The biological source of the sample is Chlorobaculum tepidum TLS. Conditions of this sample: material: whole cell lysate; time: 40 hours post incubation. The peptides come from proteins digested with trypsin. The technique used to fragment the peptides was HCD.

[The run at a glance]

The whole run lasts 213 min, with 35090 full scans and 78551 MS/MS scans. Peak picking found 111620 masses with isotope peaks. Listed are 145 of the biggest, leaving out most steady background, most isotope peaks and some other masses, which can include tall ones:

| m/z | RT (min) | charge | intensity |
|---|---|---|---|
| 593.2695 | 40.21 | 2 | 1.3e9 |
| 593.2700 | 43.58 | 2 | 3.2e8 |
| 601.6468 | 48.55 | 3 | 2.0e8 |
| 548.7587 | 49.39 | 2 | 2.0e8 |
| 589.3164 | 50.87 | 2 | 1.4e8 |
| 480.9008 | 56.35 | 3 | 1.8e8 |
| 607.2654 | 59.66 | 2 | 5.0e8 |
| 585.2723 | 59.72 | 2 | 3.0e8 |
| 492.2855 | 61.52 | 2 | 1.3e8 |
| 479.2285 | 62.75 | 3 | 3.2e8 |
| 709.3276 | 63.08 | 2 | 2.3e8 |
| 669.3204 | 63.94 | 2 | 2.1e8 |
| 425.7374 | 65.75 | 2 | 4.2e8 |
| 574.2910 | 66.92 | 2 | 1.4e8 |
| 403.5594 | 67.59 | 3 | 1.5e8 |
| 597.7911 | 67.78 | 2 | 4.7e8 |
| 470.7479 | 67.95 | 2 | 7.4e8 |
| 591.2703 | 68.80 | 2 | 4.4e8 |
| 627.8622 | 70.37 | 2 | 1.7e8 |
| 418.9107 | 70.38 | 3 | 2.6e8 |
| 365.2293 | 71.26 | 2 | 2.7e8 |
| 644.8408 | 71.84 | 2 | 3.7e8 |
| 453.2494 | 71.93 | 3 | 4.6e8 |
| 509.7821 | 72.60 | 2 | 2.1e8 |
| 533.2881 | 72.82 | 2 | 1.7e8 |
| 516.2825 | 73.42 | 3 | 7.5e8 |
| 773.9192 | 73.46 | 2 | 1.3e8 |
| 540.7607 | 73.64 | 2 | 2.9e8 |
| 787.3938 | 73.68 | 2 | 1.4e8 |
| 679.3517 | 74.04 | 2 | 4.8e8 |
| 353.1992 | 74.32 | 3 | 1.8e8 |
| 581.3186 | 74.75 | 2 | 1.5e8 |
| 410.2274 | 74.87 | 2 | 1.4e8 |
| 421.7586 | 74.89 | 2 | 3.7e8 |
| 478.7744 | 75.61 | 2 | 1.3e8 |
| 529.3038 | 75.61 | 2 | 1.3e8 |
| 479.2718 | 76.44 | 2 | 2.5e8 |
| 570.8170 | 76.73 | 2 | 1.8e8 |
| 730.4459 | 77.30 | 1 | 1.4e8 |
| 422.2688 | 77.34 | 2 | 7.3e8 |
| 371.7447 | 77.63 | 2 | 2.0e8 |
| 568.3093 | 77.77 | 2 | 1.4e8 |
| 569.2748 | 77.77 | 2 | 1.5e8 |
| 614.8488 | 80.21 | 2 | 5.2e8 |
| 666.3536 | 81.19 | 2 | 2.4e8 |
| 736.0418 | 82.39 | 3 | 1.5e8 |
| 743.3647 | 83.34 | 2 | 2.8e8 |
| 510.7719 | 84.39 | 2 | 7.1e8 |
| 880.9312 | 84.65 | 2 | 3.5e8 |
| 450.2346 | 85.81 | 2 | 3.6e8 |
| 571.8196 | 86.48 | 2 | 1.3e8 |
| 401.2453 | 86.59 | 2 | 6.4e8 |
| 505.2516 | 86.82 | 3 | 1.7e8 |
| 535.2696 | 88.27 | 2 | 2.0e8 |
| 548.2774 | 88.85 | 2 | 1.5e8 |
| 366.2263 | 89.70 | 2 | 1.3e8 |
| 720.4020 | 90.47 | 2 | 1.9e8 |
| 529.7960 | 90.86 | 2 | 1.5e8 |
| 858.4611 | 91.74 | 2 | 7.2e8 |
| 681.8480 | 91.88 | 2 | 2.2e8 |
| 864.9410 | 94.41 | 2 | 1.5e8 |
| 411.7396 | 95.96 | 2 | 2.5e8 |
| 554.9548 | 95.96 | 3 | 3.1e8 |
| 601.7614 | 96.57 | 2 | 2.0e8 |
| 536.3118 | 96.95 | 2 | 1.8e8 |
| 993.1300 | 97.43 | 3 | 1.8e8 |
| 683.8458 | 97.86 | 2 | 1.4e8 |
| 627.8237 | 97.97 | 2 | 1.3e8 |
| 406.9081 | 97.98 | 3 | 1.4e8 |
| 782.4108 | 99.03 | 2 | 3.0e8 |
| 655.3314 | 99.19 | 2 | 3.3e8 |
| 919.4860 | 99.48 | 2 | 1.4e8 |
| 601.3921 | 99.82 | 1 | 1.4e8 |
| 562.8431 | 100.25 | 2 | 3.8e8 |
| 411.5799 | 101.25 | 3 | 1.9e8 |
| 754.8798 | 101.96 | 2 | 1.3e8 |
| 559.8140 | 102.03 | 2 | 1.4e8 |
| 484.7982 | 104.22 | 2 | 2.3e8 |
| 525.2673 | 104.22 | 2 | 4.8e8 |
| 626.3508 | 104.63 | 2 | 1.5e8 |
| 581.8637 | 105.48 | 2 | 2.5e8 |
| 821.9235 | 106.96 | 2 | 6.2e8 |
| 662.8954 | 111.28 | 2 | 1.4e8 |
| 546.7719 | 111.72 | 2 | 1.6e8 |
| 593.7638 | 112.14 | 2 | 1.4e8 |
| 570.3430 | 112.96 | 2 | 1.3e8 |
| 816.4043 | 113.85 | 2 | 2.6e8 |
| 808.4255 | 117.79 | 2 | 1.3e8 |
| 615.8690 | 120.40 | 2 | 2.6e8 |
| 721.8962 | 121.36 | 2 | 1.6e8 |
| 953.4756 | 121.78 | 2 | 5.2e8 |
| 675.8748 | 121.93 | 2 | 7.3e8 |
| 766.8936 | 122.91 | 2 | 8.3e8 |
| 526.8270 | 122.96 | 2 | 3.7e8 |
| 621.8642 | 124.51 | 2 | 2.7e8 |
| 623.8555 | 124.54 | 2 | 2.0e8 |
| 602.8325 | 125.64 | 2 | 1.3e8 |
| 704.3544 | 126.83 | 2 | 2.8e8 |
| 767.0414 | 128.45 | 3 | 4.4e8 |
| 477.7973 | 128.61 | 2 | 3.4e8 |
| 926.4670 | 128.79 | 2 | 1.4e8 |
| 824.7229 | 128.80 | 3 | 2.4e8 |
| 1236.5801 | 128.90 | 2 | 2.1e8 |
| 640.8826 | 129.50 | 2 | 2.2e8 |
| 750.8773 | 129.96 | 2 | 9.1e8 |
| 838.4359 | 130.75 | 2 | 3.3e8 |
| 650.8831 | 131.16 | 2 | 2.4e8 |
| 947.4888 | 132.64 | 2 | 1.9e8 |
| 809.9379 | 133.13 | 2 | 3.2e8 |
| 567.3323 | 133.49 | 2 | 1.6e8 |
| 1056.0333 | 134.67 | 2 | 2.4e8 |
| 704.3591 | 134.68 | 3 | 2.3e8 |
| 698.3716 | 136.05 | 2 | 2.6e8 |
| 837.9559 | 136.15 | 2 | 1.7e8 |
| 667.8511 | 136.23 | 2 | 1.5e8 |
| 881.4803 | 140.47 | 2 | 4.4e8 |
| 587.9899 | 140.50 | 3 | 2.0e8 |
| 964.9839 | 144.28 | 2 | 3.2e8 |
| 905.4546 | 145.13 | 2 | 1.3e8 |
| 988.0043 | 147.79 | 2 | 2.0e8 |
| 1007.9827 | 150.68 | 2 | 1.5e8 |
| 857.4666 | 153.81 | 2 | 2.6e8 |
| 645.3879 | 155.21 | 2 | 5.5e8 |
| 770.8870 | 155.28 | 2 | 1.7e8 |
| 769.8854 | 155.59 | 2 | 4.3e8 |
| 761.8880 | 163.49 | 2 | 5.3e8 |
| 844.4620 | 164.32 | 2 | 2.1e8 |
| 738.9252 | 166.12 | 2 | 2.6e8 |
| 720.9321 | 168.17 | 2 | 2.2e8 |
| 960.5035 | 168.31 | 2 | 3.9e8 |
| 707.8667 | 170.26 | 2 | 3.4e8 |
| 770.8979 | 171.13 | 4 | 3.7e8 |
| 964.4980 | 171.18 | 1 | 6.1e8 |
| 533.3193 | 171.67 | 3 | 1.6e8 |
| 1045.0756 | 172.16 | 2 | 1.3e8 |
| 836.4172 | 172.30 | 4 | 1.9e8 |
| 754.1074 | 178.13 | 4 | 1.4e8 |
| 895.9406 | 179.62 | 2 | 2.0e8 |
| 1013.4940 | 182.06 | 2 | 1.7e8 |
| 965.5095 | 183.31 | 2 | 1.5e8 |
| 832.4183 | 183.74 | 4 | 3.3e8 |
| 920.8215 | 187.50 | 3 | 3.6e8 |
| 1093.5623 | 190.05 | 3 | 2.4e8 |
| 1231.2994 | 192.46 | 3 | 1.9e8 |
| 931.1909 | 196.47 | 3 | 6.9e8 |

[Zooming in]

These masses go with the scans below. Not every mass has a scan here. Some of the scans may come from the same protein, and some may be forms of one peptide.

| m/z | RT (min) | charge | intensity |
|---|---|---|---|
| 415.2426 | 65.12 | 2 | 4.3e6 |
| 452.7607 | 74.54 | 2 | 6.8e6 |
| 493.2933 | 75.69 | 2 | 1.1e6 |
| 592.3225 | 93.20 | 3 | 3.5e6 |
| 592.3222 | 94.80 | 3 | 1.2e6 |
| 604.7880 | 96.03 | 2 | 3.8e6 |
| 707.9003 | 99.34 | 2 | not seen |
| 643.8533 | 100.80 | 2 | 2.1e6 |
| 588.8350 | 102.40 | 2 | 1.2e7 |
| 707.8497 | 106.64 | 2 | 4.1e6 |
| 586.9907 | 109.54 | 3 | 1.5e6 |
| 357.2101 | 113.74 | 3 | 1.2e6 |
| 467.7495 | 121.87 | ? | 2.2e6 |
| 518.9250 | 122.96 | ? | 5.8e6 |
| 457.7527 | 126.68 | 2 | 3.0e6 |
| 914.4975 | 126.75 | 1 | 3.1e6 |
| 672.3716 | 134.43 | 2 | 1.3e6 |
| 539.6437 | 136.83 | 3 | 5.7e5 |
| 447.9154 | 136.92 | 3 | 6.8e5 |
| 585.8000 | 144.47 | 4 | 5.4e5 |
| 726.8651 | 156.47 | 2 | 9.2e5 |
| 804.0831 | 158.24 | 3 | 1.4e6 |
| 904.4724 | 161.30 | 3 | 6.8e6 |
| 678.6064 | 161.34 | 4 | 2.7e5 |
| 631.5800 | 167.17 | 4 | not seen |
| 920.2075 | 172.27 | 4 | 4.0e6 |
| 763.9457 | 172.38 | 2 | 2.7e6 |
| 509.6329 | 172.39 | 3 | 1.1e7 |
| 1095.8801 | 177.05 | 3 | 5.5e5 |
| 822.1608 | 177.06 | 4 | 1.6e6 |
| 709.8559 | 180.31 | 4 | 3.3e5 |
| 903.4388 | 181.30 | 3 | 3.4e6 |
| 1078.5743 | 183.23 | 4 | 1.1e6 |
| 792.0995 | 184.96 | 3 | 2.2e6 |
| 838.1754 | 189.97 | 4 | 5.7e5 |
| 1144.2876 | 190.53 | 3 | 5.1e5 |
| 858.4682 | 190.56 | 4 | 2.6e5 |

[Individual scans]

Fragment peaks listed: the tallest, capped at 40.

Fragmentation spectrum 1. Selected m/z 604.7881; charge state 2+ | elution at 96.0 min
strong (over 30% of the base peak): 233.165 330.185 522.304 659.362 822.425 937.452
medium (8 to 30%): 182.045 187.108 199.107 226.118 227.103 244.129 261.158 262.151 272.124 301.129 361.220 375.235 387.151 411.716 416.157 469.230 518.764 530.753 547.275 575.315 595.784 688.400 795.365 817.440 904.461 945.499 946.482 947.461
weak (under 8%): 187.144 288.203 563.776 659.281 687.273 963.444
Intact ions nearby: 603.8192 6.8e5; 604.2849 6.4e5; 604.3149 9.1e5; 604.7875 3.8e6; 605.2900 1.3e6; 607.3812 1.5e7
Fragment matches:
262.151,y2 +SR
375.235,y3 +L
522.304,y4 +F
659.362,y5 +H
330.185,y5^2+
822.425,y6 +Y
411.716,y6^2+
937.452,y7 +D
469.230,y7^2+
518.764,y8^2+ +V
547.275,y9^2+ +G
272.124,b3 +DGV
387.151,b4 +D
687.273,b6 +YH
244.129,a3
659.281,a6
595.784,p-H2O^2+
233.165,internal-FL-CO
261.158,internal-FL
301.129,internal-YH
416.157,internal-DYH
Putative peptide: DGVDYHFLSR
Reliability: 99%
From: Guanylate kinase (gmk, Q8KFS5)
Probably mixed in: DM(ox)QELVDSVR (2+, m/z 604.29): y3 361.220, y5 575.315, y6 688.400, y7 817.440, y8 945.499

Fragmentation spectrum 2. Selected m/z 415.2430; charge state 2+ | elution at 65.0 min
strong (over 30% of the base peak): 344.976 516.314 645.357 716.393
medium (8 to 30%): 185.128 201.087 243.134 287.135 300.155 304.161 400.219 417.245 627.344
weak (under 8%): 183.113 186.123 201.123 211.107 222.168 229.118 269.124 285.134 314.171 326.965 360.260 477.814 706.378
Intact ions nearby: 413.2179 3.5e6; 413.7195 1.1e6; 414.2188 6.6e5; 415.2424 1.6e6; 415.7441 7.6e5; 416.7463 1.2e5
Fragment matches:
304.161,y2 +ER
417.245,y3 +L
516.314,y4 +V
645.357,y5 +E
716.393,y6 +A
185.128,b2 +IA
314.171,b3 +E
287.135,y2-NH3
400.219,y3-NH3
627.344,y5-H2O
201.087,internal-AE
201.123,internal-EV-CO
211.107,internal-EV-H2O
229.118,internal-EV
243.134,internal-LE
300.155,internal-AEV
Putative peptide: IAEVLER
Reliability: 99%
From: UDP-N-acetylglucosamine 2-epimerase, putative (CT2095, Q8KAR1)

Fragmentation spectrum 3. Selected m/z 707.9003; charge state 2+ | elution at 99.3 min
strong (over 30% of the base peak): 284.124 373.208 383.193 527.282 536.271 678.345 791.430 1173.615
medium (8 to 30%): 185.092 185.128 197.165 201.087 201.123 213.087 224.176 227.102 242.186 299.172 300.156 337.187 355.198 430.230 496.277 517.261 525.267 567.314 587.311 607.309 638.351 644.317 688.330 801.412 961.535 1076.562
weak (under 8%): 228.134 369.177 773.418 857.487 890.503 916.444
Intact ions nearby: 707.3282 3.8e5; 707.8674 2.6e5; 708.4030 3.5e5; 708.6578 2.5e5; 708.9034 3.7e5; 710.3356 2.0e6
Fragment matches:
373.208,y3 +PEK
536.271,y4 +Y
607.309,y5 +A
678.345,y6 +A
791.430,y7 +I
890.503,y8 +V
961.535,y9 +A
1076.562,y10 +D
1173.615,y11 +P
587.311,y11^2+
242.186,b2 +KI
355.198,y3-H2O
773.418,y7-H2O
224.176,b2-H2O
185.092,internal-PD-CO
185.128,internal-IA
213.087,internal-PD
227.102,internal-PE
284.124,internal-PDA
383.193,internal-PDAV
496.277,internal-PDAVI
567.314,internal-PDAVIA
Putative peptide: KIPDAVIAAYPEK
Reliability: 99%
From: Phosphoribosylglycinamide formyltransferase (purN, Q8KFK7)

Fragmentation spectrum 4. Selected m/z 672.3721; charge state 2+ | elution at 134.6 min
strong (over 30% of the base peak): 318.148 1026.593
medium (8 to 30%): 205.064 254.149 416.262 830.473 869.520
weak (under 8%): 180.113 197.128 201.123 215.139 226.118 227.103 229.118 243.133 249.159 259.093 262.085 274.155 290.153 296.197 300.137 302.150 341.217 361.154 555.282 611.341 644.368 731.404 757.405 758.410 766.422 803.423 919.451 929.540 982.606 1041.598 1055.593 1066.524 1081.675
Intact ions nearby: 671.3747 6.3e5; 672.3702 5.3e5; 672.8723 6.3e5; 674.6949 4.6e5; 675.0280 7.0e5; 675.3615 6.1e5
Fragment matches:
416.262,y4
644.368,y6 +LD
731.404,y7 +S
830.473,y8 +V
929.540,y9 +V
1026.593,y10 +P
205.064,b2 +M(ox)G
318.148,b3 +I
254.149,b3-CH4SO
300.137,b3-H2O
290.153,a3
197.128,internal-PV
201.123,internal-SL
229.118,internal-LD
296.197,internal-PVV
611.341,internal-PVVSLD
Putative peptide: M(ox)GIPVVSLDAGLR
Reliability: 99%
From: UDP-N-acetylglucosamine 2-epimerase, putative (CT2095, Q8KAR1)

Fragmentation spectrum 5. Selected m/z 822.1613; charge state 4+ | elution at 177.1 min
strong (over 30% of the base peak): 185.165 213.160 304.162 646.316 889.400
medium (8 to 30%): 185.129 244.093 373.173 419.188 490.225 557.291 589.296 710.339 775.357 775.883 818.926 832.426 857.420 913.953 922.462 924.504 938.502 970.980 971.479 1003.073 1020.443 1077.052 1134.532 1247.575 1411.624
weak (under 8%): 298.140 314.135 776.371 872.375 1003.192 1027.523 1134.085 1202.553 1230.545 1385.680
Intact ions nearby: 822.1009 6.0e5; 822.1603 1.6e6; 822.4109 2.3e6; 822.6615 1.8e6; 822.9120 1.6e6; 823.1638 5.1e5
Fragment matches:
304.162,y2 +ER
419.188,y3 +D
490.225,y4 +A
589.296,y5 +V
646.316,y6 +G
775.357,y7 +E
889.400,y8 +N
1020.443,y9 +M
1247.575,y11 +NL
1202.553,y21^2+
213.160,b2 +LV
938.502,b18^2+
1077.052,b20^2+ +YN
872.375,y8-NH3
1230.545,y11-NH3
185.165,a2
185.129,internal-AL
244.093,internal-NE
373.173,internal-DSVA
Putative peptide: LVIDSVAALHFVSEHSGIYNLMNEGVADER
Reliability: 90%
From: UDP-N-acetylglucosamine 2-epimerase, putative (CT2095, Q8KAR1)

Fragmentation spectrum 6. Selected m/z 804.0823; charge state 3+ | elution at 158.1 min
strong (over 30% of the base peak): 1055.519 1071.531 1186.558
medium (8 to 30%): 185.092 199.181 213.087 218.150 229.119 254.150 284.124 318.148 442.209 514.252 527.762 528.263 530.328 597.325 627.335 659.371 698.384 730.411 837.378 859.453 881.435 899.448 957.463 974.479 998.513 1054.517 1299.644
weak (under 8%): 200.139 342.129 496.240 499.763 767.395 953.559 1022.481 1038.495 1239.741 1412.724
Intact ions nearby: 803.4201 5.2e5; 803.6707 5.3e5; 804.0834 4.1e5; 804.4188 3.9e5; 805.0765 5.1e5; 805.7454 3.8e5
Fragment matches:
530.328,y4
659.371,y5 +E
730.411,y6 +A
859.453,y7 +E
974.479,y8 +D
1071.531,y9 +P
1186.558,y10 +D
1299.644,y11 +I
1412.724,y12 +L
185.092,b2 +PS
514.252,b5 +TVE
627.335,b6 +L
899.448,b9 +GTN
998.513,b10 +V
496.240,b5-H2O
767.395,b8-H2O
881.435,b9-H2O
213.087,internal-DP
229.119,internal-VE
342.129,internal-PDE
Putative peptide: PSTVELGTNVLIDPDEAEILER
Reliability: 99%
From: UDP-N-acetylglucosamine 2-epimerase, putative (CT2095, Q8KAR1)

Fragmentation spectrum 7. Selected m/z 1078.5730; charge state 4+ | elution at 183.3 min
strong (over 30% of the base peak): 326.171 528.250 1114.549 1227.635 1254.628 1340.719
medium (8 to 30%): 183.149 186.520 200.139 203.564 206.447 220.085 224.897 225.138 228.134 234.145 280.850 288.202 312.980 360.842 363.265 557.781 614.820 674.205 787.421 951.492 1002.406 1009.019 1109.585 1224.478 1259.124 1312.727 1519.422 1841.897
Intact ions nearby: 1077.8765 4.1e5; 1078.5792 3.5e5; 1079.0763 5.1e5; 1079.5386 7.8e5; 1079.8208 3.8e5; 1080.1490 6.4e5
Fragment matches: -
Putative peptide: not identified

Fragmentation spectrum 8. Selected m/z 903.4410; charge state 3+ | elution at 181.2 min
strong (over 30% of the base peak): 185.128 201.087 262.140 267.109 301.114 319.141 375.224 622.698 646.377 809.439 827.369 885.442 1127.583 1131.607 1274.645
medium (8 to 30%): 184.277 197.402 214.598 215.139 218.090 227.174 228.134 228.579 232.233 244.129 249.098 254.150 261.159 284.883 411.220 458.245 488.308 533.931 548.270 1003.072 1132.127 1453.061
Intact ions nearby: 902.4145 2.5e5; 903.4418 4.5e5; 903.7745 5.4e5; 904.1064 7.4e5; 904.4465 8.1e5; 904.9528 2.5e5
Fragment matches:
262.140,y2 +DK
375.224,y3 +L
488.308,y4 +L
646.377,y6 +GT
809.439,y7 +Y
1127.583,y10 +GNF
1274.645,y11 +F
185.128,b2 +IA
244.129,y2-H2O
201.087,internal-AE
215.139,internal-TL
227.174,internal-LL
249.098,internal-EH-H2O
261.159,internal-FI
267.109,internal-EH
301.114,internal-ENG
319.141,internal-NGF
Putative peptide: IAENGFIEHEFFFGNFYGTLLDK
Reliability: 90%
From: Guanylate kinase (gmk, Q8KFS5)

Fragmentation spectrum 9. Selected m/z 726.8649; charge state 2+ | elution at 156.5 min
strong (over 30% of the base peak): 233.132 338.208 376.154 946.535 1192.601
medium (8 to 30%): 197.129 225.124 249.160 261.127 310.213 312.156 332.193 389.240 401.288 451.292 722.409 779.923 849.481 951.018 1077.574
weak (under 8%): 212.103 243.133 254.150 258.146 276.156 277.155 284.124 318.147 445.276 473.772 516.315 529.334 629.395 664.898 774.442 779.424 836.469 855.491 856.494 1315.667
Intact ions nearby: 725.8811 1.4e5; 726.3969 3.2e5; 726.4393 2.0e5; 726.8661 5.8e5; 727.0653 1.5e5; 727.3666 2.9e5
Fragment matches:
401.288,y3 +LLR
516.315,y4 +D
629.395,y5 +I
849.481,y7 +GY
946.535,y8 +P
473.772,y8^2+
1077.574,y9 +M
1192.601,y10 +D
261.127,b2 +M(ox)I
376.154,b3 +D
774.442,y6-H2O
197.129,b2-CH4SO
312.156,b3-CH4SO
233.132,a2
249.160,internal-YI-CO
277.155,internal-YI
318.147,internal-PGY
Putative peptide: M(ox)IDMPGYIDLLR
Reliability: 99%
From: UDP-N-acetylglucosamine 2-epimerase, putative (CT2095, Q8KAR1)

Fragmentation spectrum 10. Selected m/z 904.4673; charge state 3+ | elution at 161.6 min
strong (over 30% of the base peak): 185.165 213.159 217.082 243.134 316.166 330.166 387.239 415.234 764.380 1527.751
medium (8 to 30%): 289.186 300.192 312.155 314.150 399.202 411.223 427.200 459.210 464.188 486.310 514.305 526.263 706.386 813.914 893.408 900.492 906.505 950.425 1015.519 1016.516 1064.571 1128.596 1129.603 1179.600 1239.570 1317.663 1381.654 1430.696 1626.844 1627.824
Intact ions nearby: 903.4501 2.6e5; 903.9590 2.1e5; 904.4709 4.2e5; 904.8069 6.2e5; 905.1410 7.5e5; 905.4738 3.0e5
Fragment matches:
289.186,y3 +AAK
706.386,y8
906.505,y10 +SL
1064.571,y12 +SA
1179.600,y13 +D
1430.696,y16 +GGH
1527.751,y17 +P
764.380,y17^2+
813.914,y18^2+ +V
213.159,b2 +VL
300.192,b3 +S
411.223,b4-H2O
185.165,a2
312.155,internal-LSE-H2O
316.166,internal-PAF
330.166,internal-LSE
415.234,internal-PAFV
459.210,internal-SELE
464.188,internal-PGGHD
Putative peptide: VLSELEPAFVVPGGHDSASLAGAFAAAK
Reliability: 90%
From: UDP-N-acetylglucosamine 2-epimerase, putative (CT2095, Q8KAR1)

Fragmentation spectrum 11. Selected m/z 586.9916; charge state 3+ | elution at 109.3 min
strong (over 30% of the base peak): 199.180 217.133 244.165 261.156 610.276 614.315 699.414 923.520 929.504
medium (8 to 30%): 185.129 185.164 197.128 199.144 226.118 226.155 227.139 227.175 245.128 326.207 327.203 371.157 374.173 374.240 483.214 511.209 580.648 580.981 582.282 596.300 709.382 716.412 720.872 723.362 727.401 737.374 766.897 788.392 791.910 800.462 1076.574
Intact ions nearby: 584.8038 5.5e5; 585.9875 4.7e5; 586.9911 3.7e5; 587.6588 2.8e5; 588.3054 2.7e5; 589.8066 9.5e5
Fragment matches:
244.165,y2 +PK
614.315,y6
727.401,y7 +L
923.520,y9 +PV
766.897,y14^2+
227.175,b2 +II
737.374,b6
226.155,y2-H2O
227.139,y2-NH3
327.203,y3-H2O
596.300,y6-H2O
709.382,y7-H2O
199.180,a2
580.981,p-H2O^3+
197.128,internal-VP
371.157,internal-PGDT
511.209,internal-MQNH
Putative peptide: IIMQNHVPVLPGDTPK
Reliability: 90%
From: Phosphoribosylglycinamide formyltransferase (purN, Q8KFK7)

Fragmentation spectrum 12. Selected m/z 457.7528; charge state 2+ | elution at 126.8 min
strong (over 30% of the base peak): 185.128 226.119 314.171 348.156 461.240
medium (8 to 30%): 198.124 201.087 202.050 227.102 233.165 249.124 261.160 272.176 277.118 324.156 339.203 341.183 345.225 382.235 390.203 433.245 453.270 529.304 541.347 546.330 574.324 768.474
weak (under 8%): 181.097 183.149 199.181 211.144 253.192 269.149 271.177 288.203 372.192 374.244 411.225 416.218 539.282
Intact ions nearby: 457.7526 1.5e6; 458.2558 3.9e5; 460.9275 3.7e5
Fragment matches:
341.183,y3 +PQP
185.128,b2 +IA
314.171,b3 +E
461.240,b4 +F
574.324,b5 +L
226.119,y2-H2O
227.102,y2-NH3
324.156,y3-NH3
433.245,a4
546.330,a5
339.203,internal-LPQ
348.156,internal-AEF
372.192,internal-EFL-H2O
390.203,internal-EFL
Putative peptide: IAEFLPQP
Reliability: 95%
From: Guanylate kinase (gmk, Q8KFS5)

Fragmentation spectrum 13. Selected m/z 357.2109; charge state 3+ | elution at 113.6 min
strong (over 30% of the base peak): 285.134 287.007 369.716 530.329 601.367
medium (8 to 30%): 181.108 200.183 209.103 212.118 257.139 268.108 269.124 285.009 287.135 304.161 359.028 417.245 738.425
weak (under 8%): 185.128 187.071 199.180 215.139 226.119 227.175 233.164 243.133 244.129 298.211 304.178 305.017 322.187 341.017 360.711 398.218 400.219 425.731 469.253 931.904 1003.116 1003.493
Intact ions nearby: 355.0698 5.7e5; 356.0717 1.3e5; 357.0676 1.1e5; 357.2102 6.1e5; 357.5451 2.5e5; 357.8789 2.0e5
Fragment matches:
304.161,y2 +ER
417.245,y3 +I
530.329,y4 +I
601.367,y5 +A
738.425,y6 +H
369.716,y6^2+
185.128,b2 +AL
469.253,b4 +FH
287.135,y2-NH3
400.219,y3-NH3
360.711,y6-H2O^2+
181.108,internal-HA-CO
199.180,internal-II-CO
209.103,internal-HA
215.139,internal-IE-CO
227.175,internal-II
243.133,internal-IE
257.139,internal-FH-CO
285.134,internal-FH
298.211,internal-AII
322.187,internal-HAI
398.218,internal-LFH
Putative peptide: ALFHAIIER
Reliability: 99%
From: Phosphoribosylglycinamide formyltransferase (purN, Q8KFK7)

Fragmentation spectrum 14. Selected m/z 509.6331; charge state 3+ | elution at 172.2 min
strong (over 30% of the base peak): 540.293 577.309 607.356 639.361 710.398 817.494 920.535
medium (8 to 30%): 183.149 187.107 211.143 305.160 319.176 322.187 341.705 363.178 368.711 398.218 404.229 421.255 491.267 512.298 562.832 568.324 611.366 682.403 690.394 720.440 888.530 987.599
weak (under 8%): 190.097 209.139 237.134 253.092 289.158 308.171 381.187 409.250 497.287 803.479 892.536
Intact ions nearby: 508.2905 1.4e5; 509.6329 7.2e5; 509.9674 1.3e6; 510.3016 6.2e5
Fragment matches:
322.187,y2 +FR
421.255,y3 +V
607.356,y5 +VS
720.440,y6 +L
817.494,y7 +P
409.250,y7^2+
888.530,y8 +A
987.599,y9 +V
562.832,y10^2+ +H
540.293,b5
639.361,b6 +V
710.398,b7 +A
404.229,b8^2+ +P
920.535,b9 +L
305.160,y2-NH3
512.298,a5
611.366,a6
682.403,a7
892.536,a9
183.149,internal-PL-CO
187.107,internal-VS
209.139,internal-HV-CO
211.143,internal-PL
237.134,internal-HV
308.171,internal-HVA
398.218,internal-FLH
497.287,internal-FLHV
Putative peptide: AAFLHVAPLVSVFR
Reliability: 99%
From: UDP-N-acetylglucosamine 2-epimerase, putative (CT2095, Q8KAR1)

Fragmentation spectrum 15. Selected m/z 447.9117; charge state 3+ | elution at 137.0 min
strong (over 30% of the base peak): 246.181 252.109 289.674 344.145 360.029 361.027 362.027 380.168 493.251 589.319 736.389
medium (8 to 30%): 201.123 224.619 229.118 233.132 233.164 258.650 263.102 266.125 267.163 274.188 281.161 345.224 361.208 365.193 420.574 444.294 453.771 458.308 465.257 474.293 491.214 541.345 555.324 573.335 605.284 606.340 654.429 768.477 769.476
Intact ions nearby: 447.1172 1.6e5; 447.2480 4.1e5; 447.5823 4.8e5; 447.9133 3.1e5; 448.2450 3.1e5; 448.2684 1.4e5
Fragment matches:
246.181,y2 +VK
361.208,y3 +D
474.293,y4 +L
589.319,y5 +D
736.389,y6 +F
266.125,b3 +AGH
380.168,b4 +N
493.251,b5 +L
606.340,b6 +L
465.257,a5
344.145,internal-DLD
365.193,internal-HNL
491.214,internal-FDLD
Putative peptide: AGHNLLFDLDVK
Reliability: 99%
From: Guanylate kinase (gmk, Q8KFS5)

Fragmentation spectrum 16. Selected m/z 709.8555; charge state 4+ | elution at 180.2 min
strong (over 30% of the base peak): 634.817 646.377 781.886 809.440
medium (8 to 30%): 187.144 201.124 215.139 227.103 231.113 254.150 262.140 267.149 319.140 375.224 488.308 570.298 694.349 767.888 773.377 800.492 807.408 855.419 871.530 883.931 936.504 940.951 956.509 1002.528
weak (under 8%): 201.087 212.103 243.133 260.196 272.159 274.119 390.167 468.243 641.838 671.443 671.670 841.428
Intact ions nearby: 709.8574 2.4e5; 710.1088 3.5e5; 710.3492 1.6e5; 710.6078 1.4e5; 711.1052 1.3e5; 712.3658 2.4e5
Against scan 8, the neutral mass is about 128.09 Da heavier. Shared peaks include scan 8's y2, y3, y4, y6 and y7.
Fragment matches:
262.140,y2 +DK
375.224,y3 +L
488.308,y4 +L
646.377,y6 +GT
809.440,y7 +Y
956.509,y8 +F
1002.528,b9
570.298,b10^2+ +H
634.817,b11^2+ +E
781.886,b13^2+ +FF
855.419,b14^2+ +F
883.931,b15^2+ +G
940.951,b16^2+ +N
773.377,b13-NH3^2+
187.144,internal-TL-CO
201.087,internal-AE
215.139,internal-TL
243.133,internal-IE
254.150,internal-GTL-H2O
272.159,internal-GTL
319.140,internal-NGF
Putative peptide: KIAENGFIEHEFFFGNFYGTLLDK
Reliability: 99%
From: Guanylate kinase (gmk, Q8KFS5)

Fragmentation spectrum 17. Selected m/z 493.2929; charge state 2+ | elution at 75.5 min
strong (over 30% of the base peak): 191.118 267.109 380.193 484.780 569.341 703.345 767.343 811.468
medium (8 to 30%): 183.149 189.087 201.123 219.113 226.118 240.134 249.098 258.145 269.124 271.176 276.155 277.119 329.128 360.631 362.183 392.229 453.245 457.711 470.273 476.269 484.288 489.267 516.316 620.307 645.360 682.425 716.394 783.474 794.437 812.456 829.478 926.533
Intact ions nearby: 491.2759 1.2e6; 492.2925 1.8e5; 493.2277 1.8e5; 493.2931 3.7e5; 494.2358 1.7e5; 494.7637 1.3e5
Relative to scan 2, the neutral mass is about 156.10 Da heavier. Shared peaks include scan 2's y4, y5 and y6. Shifted by that mass: that scan's b3 to 470.273 (b4 here).
Fragment matches:
516.316,y4
645.360,y5 +E
716.394,y6 +A
829.478,y7 +I
470.273,b4
569.341,b5 +V
682.425,b6 +L
811.468,b7 +E
812.456,y7-NH3
453.245,b4-NH3
794.437,b7-NH3
783.474,a7
484.288,p-H2O^2+
484.780,p-NH3^2+
Putative peptide: RIAEVLER
Reliability: 99%
From: UDP-N-acetylglucosamine 2-epimerase, putative (CT2095, Q8KAR1)

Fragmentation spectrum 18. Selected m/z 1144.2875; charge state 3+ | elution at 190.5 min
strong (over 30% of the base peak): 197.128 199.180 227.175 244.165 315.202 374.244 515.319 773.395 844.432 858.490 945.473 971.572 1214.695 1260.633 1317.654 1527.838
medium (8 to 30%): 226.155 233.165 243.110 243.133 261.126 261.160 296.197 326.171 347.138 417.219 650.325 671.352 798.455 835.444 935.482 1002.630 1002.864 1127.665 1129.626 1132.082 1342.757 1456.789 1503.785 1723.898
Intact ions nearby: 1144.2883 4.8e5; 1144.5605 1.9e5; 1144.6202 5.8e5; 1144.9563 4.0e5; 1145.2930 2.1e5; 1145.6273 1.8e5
Fragment matches:
244.165,y2 +PK
315.202,y3 +A
515.319,y5 +SL
858.490,y8 +ETL
971.572,y9 +L
1127.665,y11 +GV
1214.695,y12 +S
1342.757,y13 +Q
1456.789,y14 +N
1527.838,y15 +A
227.175,b2 +IL
374.244,b3 +F
226.155,y2-H2O
798.455,b8-H2O
199.180,a2
233.165,internal-LF-CO
243.110,internal-NQ
243.133,internal-LE
261.126,internal-LM(ox)
261.160,internal-LF
347.138,internal-M(ox)AQ
Putative peptide: ILFVGNTAIDSLVTLM(ox)AQANQSGVLETLSLAPK
Reliability: 90%
From: UDP-N-acetylglucosamine 2-epimerase, putative (CT2095, Q8KAR1)

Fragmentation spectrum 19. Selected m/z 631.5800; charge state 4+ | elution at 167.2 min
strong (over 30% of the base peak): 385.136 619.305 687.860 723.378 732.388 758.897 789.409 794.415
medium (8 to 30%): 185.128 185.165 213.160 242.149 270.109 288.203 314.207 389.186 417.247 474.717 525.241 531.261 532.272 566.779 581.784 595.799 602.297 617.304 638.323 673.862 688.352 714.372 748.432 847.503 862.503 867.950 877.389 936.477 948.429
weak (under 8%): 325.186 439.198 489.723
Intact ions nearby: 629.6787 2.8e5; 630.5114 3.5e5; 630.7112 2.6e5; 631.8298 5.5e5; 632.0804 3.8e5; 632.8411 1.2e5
Fragment matches:
288.203,y2 +LR
417.247,y3 +E
532.272,y4 +D
619.305,y5 +S
732.388,y6 +L
789.409,y7 +G
936.477,y8 +F
213.160,b2 +VL
314.207,b3 +T
595.799,b11^2+
687.860,b13^2+ +AL
723.378,b14^2+ +A
758.897,b15^2+ +A
794.415,b16^2+ +A
867.950,b17^2+ +F
714.372,y6-H2O
531.261,y10-NH3^2+
566.779,y11-NH3^2+
185.165,a2
185.128,internal-AL
Putative peptide: VLTPGNRAEHDALAAAFGLSDELR
Reliability: 99%
From: UDP-N-acetylglucosamine 2-epimerase, putative (CT2095, Q8KAR1)

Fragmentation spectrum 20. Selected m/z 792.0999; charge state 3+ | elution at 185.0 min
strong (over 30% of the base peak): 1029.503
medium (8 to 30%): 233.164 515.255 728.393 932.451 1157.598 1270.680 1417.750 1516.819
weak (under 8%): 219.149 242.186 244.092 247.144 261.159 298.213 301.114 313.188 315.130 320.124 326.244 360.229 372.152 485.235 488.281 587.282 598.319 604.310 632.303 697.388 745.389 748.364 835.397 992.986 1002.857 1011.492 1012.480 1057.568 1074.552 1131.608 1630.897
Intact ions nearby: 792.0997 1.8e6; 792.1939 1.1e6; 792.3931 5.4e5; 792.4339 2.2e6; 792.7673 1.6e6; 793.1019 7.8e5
Fragment matches:
488.281,y4
748.364,y6 +ME
835.397,y7 +S
932.451,y8 +P
1029.503,y9 +P
515.255,y9^2+
1157.598,y10 +K
1270.680,y11 +L
1417.750,y12 +F
1516.819,y13 +V
1057.568,y19^2+
261.159,b2 +IF
632.303,b6
745.389,b7 +L
1011.492,y9-H2O
1012.480,y9-NH3
233.164,a2
604.310,a6
219.149,internal-VF-CO
242.186,internal-LK
244.092,internal-DQ
247.144,internal-VF
298.213,internal-ALL
301.114,internal-GDQ
313.188,internal-QAL
315.130,internal-DQA
320.124,internal-FGD
326.244,internal-LLV
360.229,internal-LVF
372.152,internal-GDQA
Putative peptide: IFGDQALLVFLKPPSMEELAR
Reliability: 99%
From: Guanylate kinase (gmk, Q8KFS5)

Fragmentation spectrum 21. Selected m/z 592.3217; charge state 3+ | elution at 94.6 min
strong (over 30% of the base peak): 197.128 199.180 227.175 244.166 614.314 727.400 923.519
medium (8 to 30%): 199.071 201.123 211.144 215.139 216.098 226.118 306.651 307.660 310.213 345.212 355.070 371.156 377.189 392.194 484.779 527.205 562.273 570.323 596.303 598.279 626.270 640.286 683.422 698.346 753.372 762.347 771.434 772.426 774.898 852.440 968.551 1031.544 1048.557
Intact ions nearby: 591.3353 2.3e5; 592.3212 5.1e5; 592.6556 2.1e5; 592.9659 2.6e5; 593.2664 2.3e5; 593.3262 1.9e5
Relative to scan 11, this peptide measures about 15.99 Da heavier. Shared peaks include that scan's b2, y2, y6, y7 and y9. Shifted by that mass, divided by the ion's charge: that scan's b6 to 753.372, y14^2+ to 774.898.
Fragment matches:
244.166,y2 +PK
345.212,y3 +T
614.314,y6 +PGD
307.660,y6^2+
727.400,y7 +L
923.519,y9 +PV
774.898,y14^2+
227.175,b2 +II
753.372,b6
377.189,b6^2+
852.440,b7 +V
1048.557,b9 +PV
596.303,y6-H2O
310.213,b3-CH4SO
199.180,a2
197.128,internal-VP
211.144,internal-LP
371.156,internal-PGDT
527.205,internal-M(ox)QNH
Putative peptide: IIM(ox)QNHVPVLPGDTPK
Reliability: 90%
From: Phosphoribosylglycinamide formyltransferase (purN, Q8KFK7)

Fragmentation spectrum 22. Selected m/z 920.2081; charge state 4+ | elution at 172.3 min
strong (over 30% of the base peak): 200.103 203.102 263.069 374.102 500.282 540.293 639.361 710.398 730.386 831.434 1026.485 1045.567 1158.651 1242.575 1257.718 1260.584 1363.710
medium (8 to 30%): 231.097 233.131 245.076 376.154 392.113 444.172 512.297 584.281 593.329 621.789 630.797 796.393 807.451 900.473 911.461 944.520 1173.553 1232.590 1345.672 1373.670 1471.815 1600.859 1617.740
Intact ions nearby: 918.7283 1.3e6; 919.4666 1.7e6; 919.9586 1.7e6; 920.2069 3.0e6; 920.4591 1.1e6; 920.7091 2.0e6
Fragment matches:
593.329,y5
730.386,y6 +H
831.434,y7 +T
944.520,y8 +I
1045.567,y9 +T
1158.651,y10 +I
1257.718,y11 +V
1471.815,y13 +DV
1600.859,y14 +E
900.473,y16^2+ +AQ
231.097,b2 +TE
500.282,b4 +LR
911.461,b8
1026.485,b9 +D
1173.553,b10 +F
1260.584,b11 +S
630.797,b11^2+
1373.670,b12 +I
1617.740,b14 +ED
1242.575,b11-H2O
621.789,b11-H2O^2+
203.102,a2
1232.590,a11
1345.672,a12
200.103,internal-AQ
245.076,internal-ED
263.069,internal-DM(ox)
374.102,internal-EDM(ox)-H2O
376.154,internal-DM(ox)I
392.113,internal-EDM(ox)
444.172,internal-AQED
Putative peptide: TELRPQEGDFSIEDM(ox)IAQEDVVITITHEGFIK as its M+1 isotope
Reliability: 90%
From: DNA gyrase subunit A (gyrA, Q8KG27)

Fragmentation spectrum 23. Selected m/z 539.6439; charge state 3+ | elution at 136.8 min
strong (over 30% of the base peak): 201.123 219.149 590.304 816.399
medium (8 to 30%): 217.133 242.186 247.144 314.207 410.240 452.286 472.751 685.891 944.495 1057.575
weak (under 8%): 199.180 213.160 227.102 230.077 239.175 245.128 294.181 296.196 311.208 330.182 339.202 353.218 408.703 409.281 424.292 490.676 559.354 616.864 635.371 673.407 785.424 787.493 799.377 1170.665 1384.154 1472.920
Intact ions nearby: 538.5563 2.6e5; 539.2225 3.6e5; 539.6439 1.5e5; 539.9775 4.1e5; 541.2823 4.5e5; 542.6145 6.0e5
Fragment matches:
590.304,y5
816.399,y7 +PE
408.703,y7^2+
944.495,y8 +K
472.751,y8^2+
1057.575,y9 +L
1170.665,y10 +L
635.371,y11^2+ +V
685.891,y12^2+ +T
247.144,b2 +FV
799.377,y7-NH3
330.182,b3-H2O
219.149,a2
201.123,internal-VT
213.160,internal-VL
217.133,internal-PF-CO
227.102,internal-PE
242.186,internal-LK
245.128,internal-PF
296.196,internal-TVL-H2O
314.207,internal-TVL
Putative peptide: FVTVLLKPEPFGNR
Reliability: 99%
From: UDP-N-acetylglucosamine 2-epimerase, putative (CT2095, Q8KAR1)

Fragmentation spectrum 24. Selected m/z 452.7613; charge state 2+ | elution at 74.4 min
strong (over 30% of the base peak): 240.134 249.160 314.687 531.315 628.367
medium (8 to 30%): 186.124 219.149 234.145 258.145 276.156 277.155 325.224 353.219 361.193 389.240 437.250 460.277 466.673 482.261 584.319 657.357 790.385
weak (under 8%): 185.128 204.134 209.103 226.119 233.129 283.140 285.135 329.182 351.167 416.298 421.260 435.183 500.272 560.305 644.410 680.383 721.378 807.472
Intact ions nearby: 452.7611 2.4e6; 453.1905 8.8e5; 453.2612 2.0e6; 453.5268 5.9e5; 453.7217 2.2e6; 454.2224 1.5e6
Fragment matches:
276.156,y2 +EK
389.240,y3 +L
460.277,y4 +A
531.315,y5 +A
628.367,y6 +P
314.687,y6^2+
277.155,b2 +LY
258.145,y2-H2O
249.160,a2
185.128,internal-AL
240.134,internal-PAA
353.219,internal-PAAL
482.261,internal-PAALE
Putative peptide: LYPAALEK
Reliability: 99%
From: Phosphoribosylglycinamide formyltransferase (purN, Q8KFK7)

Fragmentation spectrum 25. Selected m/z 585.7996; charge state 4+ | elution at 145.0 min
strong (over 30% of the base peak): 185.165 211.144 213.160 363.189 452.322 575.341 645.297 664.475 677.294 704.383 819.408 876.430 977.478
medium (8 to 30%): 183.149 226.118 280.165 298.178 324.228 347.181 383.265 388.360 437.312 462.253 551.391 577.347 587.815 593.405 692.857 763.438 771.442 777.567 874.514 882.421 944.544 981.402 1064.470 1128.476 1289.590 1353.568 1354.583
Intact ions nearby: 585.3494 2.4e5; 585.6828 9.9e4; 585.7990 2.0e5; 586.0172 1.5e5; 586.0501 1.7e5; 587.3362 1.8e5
Fragment matches:
981.402,y9
1128.476,y10 +F
677.294,y12^2+ +PQ
882.421,y16^2+
213.160,b2 +IV
577.347,b5 +NIH
874.514,b8 +PSL
1064.470,y10-CH4SO
1289.590,y12-CH4SO
645.297,y12-CH4SO^2+
185.165,a2
280.165,internal-PSL-H2O
298.178,internal-PSL
324.228,internal-LLP
Putative peptide: IVNIHPSLLPQFGGHGM(ox)YGMR
Reliability: 85%
Not ruled out: other (prob. 15%)
From: Phosphoribosylglycinamide formyltransferase (purN, Q8KFK7)
Probably mixed in: VLKPLLLTGDELVSEK (3+, m/z 585.35): y3 363.189, y4 462.253, b5 551.391, y5 575.341, b6 664.475, y6 704.383, y7 819.408, y8 876.430, y9 977.478

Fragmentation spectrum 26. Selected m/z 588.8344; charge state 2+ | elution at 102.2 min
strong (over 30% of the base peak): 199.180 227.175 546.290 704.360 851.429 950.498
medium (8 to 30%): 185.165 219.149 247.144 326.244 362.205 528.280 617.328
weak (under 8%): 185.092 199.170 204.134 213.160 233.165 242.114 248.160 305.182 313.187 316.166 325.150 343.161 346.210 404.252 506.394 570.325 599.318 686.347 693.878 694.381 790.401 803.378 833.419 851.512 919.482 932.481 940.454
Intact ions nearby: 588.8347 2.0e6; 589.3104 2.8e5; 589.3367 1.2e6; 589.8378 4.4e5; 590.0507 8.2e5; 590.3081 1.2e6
Fragment matches:
204.134,y2 +GK
305.182,y3 +T
362.205,y4 +G
546.290,y6 +PS
617.328,y7 +A
704.360,y8 +S
851.429,y9 +F
950.498,y10 +V
227.175,b2 +LI
326.244,b3 +V
528.280,y6-H2O
599.318,y7-H2O
686.347,y8-H2O
833.419,y9-H2O
932.481,y10-H2O
199.180,a2
185.092,internal-PS
185.165,internal-IV-CO
213.160,internal-IV
219.149,internal-VF-CO
242.114,internal-PSG
247.144,internal-VF
343.161,internal-SAPS
Putative peptide: LIVFSAPSGTGK
Reliability: 99%
From: Guanylate kinase (gmk, Q8KFS5)

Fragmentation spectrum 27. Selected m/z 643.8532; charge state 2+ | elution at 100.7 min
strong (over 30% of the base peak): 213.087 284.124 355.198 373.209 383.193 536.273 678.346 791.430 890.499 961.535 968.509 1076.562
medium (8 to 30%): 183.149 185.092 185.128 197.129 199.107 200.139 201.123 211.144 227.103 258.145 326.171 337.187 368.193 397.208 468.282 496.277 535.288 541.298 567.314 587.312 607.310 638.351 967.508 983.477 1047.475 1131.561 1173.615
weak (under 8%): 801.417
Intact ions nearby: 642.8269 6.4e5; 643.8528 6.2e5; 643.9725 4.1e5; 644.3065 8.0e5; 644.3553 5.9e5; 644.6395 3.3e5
Against scan 3, the neutral mass is about 128.09 Da lighter. The peaks in common include that scan's y5, y6, y7, y8, y9, y10, y11 and y11^2+.
Fragment matches:
373.209,y3 +PEK
536.273,y4 +Y
607.310,y5 +A
678.346,y6 +A
791.430,y7 +I
890.499,y8 +V
961.535,y9 +A
1076.562,y10 +D
1173.615,y11 +P
587.312,y11^2+
211.144,b2 +IP
326.171,b3 +D
397.208,b4 +A
496.277,b5 +V
258.145,y2-H2O
355.198,y3-H2O
183.149,a2
468.282,a5
185.092,internal-PD-CO
185.128,internal-IA
199.107,internal-PE-CO
213.087,internal-PD
227.103,internal-PE
284.124,internal-PDA
383.193,internal-PDAV
567.314,internal-PDAVIA
Putative peptide: IPDAVIAAYPEK
Reliability: 99%
From: Phosphoribosylglycinamide formyltransferase (purN, Q8KFK7)

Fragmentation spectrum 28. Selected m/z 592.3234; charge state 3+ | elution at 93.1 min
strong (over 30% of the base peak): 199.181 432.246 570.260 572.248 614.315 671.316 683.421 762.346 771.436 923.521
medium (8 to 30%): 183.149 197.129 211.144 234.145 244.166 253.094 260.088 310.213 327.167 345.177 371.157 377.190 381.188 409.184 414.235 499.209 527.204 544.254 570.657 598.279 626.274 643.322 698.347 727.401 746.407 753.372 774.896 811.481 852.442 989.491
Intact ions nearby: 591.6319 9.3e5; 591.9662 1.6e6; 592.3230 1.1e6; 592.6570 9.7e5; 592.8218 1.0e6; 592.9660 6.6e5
Same precursor as scan 21, but 2 min earlier. The peaks in common include scan 21's b6, b6^2+, b7, y2, y6, y7, y9 and y14^2+.
Fragment matches:
244.166,y2 +PK
614.315,y6
727.401,y7 +L
923.521,y9 +PV
774.896,y14^2+
753.372,b6
377.190,b6^2+
852.442,b7 +V
310.213,b3-CH4SO
199.181,a2
371.157,internal-PGDT
527.204,internal-M(ox)QNH
Putative peptide: IIM(ox)QNHVPVLPGDTPK
Reliability: 90%
From: Phosphoribosylglycinamide formyltransferase (purN, Q8KFK7)
Probably mixed in: HDGVYVIGDATNVPTSK (3+, m/z 591.63): y2 234.145, b2 253.094, b4 409.184, y4 432.246, b5 572.248, b6 671.316, y7 746.407, y10 989.491

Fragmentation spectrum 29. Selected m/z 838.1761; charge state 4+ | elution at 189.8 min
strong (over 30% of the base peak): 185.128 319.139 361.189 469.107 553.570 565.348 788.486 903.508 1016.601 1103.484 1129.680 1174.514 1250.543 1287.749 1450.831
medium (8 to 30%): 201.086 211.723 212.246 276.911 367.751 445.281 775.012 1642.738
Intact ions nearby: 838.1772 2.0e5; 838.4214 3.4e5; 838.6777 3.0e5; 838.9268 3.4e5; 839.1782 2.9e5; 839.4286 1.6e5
Compared with scan 8, the neutral mass is about 641.37 Da heavier. The peaks in common include scan 8's b2. Shifted by that mass: scan 8's y2 to 903.508 (y8 here), y3 to 1016.601 (y9 here), y4 to 1129.680 (y10 here), y6 to 1287.749 (y12 here), y7 to 1450.831 (y13 here).
Fragment matches:
788.486,y7
903.508,y8 +D
1016.601,y9 +L
1129.680,y10 +L
565.348,y10^2+
1287.749,y12 +GT
1450.831,y13 +Y
185.128,b2 +IA
201.086,internal-AE
319.139,internal-NGF
Putative peptide: IAENGFIEHEFFFGNFYGTLLDKTIDAIK
Reliability: 90%
From: Guanylate kinase (gmk, Q8KFS5)

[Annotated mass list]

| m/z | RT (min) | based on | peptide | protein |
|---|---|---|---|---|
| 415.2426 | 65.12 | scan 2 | IAEVLER | UDP-N-acetylglucosamine 2-epimerase, putative (Q8KAR1) |
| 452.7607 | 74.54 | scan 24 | LYPAALEK | purN |
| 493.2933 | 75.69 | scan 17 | RIAEVLER | UDP-N-acetylglucosamine 2-epimerase, putative (Q8KAR1) |
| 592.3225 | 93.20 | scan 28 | IIM(ox)QNHVPVLPGDTPK | purN |
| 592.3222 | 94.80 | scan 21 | IIM(ox)QNHVPVLPGDTPK | purN |
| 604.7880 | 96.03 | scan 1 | DGVDYHFLSR | gmk |
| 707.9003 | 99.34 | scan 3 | KIPDAVIAAYPEK | purN |
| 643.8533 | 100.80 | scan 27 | IPDAVIAAYPEK | purN |
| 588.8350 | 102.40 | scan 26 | LIVFSAPSGTGK | gmk |
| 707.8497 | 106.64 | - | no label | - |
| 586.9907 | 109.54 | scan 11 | IIMQNHVPVLPGDTPK | purN |
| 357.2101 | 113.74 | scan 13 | ALFHAIIER | purN |
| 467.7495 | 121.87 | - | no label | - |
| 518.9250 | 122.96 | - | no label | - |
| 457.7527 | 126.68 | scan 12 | IAEFLPQP | gmk |
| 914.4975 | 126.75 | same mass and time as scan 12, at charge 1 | IAEFLPQP | gmk |
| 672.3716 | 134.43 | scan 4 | M(ox)GIPVVSLDAGLR | UDP-N-acetylglucosamine 2-epimerase, putative (Q8KAR1) |
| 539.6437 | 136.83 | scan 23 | FVTVLLKPEPFGNR | UDP-N-acetylglucosamine 2-epimerase, putative (Q8KAR1) |
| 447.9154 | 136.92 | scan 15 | AGHNLLFDLDVK | gmk |
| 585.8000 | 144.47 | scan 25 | IVNIHPSLLPQFGGHGM(ox)YGMR | purN |
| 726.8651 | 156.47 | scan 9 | M(ox)IDMPGYIDLLR | UDP-N-acetylglucosamine 2-epimerase, putative (Q8KAR1) |
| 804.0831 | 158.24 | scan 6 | PSTVELGTNVLIDPDEAEILER | UDP-N-acetylglucosamine 2-epimerase, putative (Q8KAR1) |
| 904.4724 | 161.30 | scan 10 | VLSELEPAFVVPGGHDSASLAGAFAAAK | UDP-N-acetylglucosamine 2-epimerase, putative (Q8KAR1) |
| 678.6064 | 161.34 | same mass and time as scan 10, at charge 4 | VLSELEPAFVVPGGHDSASLAGAFAAAK | UDP-N-acetylglucosamine 2-epimerase, putative (Q8KAR1) |
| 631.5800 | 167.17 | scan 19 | VLTPGNRAEHDALAAAFGLSDELR | UDP-N-acetylglucosamine 2-epimerase, putative (Q8KAR1) |
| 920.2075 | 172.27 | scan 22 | TELRPQEGDFSIEDM(ox)IAQEDVVITITHEGFIK as its M+1 isotope | gyrA |
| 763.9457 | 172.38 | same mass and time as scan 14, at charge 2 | AAFLHVAPLVSVFR | UDP-N-acetylglucosamine 2-epimerase, putative (Q8KAR1) |
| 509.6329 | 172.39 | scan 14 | AAFLHVAPLVSVFR | UDP-N-acetylglucosamine 2-epimerase, putative (Q8KAR1) |
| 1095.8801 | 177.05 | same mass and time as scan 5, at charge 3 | LVIDSVAALHFVSEHSGIYNLMNEGVADER | UDP-N-acetylglucosamine 2-epimerase, putative (Q8KAR1) |
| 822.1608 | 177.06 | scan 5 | LVIDSVAALHFVSEHSGIYNLMNEGVADER | UDP-N-acetylglucosamine 2-epimerase, putative (Q8KAR1) |
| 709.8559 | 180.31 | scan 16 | KIAENGFIEHEFFFGNFYGTLLDK | gmk |
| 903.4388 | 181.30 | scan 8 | IAENGFIEHEFFFGNFYGTLLDK | gmk |
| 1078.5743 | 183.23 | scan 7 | no label | - |
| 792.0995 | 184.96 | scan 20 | IFGDQALLVFLKPPSMEELAR | gmk |
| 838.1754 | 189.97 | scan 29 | IAENGFIEHEFFFGNFYGTLLDKTIDAIK | gmk |
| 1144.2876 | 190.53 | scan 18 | ILFVGNTAIDSLVTLM(ox)AQANQSGVLETLSLAPK | UDP-N-acetylglucosamine 2-epimerase, putative (Q8KAR1) |
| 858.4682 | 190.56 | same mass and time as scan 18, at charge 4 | ILFVGNTAIDSLVTLM(ox)AQANQSGVLETLSLAPK | UDP-N-acetylglucosamine 2-epimerase, putative (Q8KAR1) |

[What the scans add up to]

- Scans 1, 8, 12, 15, 16, 20, 26 and 29: 8 peptides of Guanylate kinase (gmk, Q8KFS5). These scans cover residues 12-23, 54-63, 69-110, 118-138 and 188-195 of its 195 residues.
- Scans 2, 4, 5, 6, 9, 10, 14, 17, 18, 19 and 23: 11 peptides of UDP-N-acetylglucosamine 2-epimerase, putative (CT2095, Q8KAR1). These scans cover residues 15-28, 40-63, 86-126, 139-201, 203-216, 252-263, 299-320 and 346-353 of its 355 residues.
- Scans 3, 11, 13, 21, 24, 25, 27 and 28: 6 peptides of Phosphoribosylglycinamide formyltransferase (purN, Q8KFK7). These scans cover residues 21-29, 96-129, 158-173 and 186-193 of its 199 residues.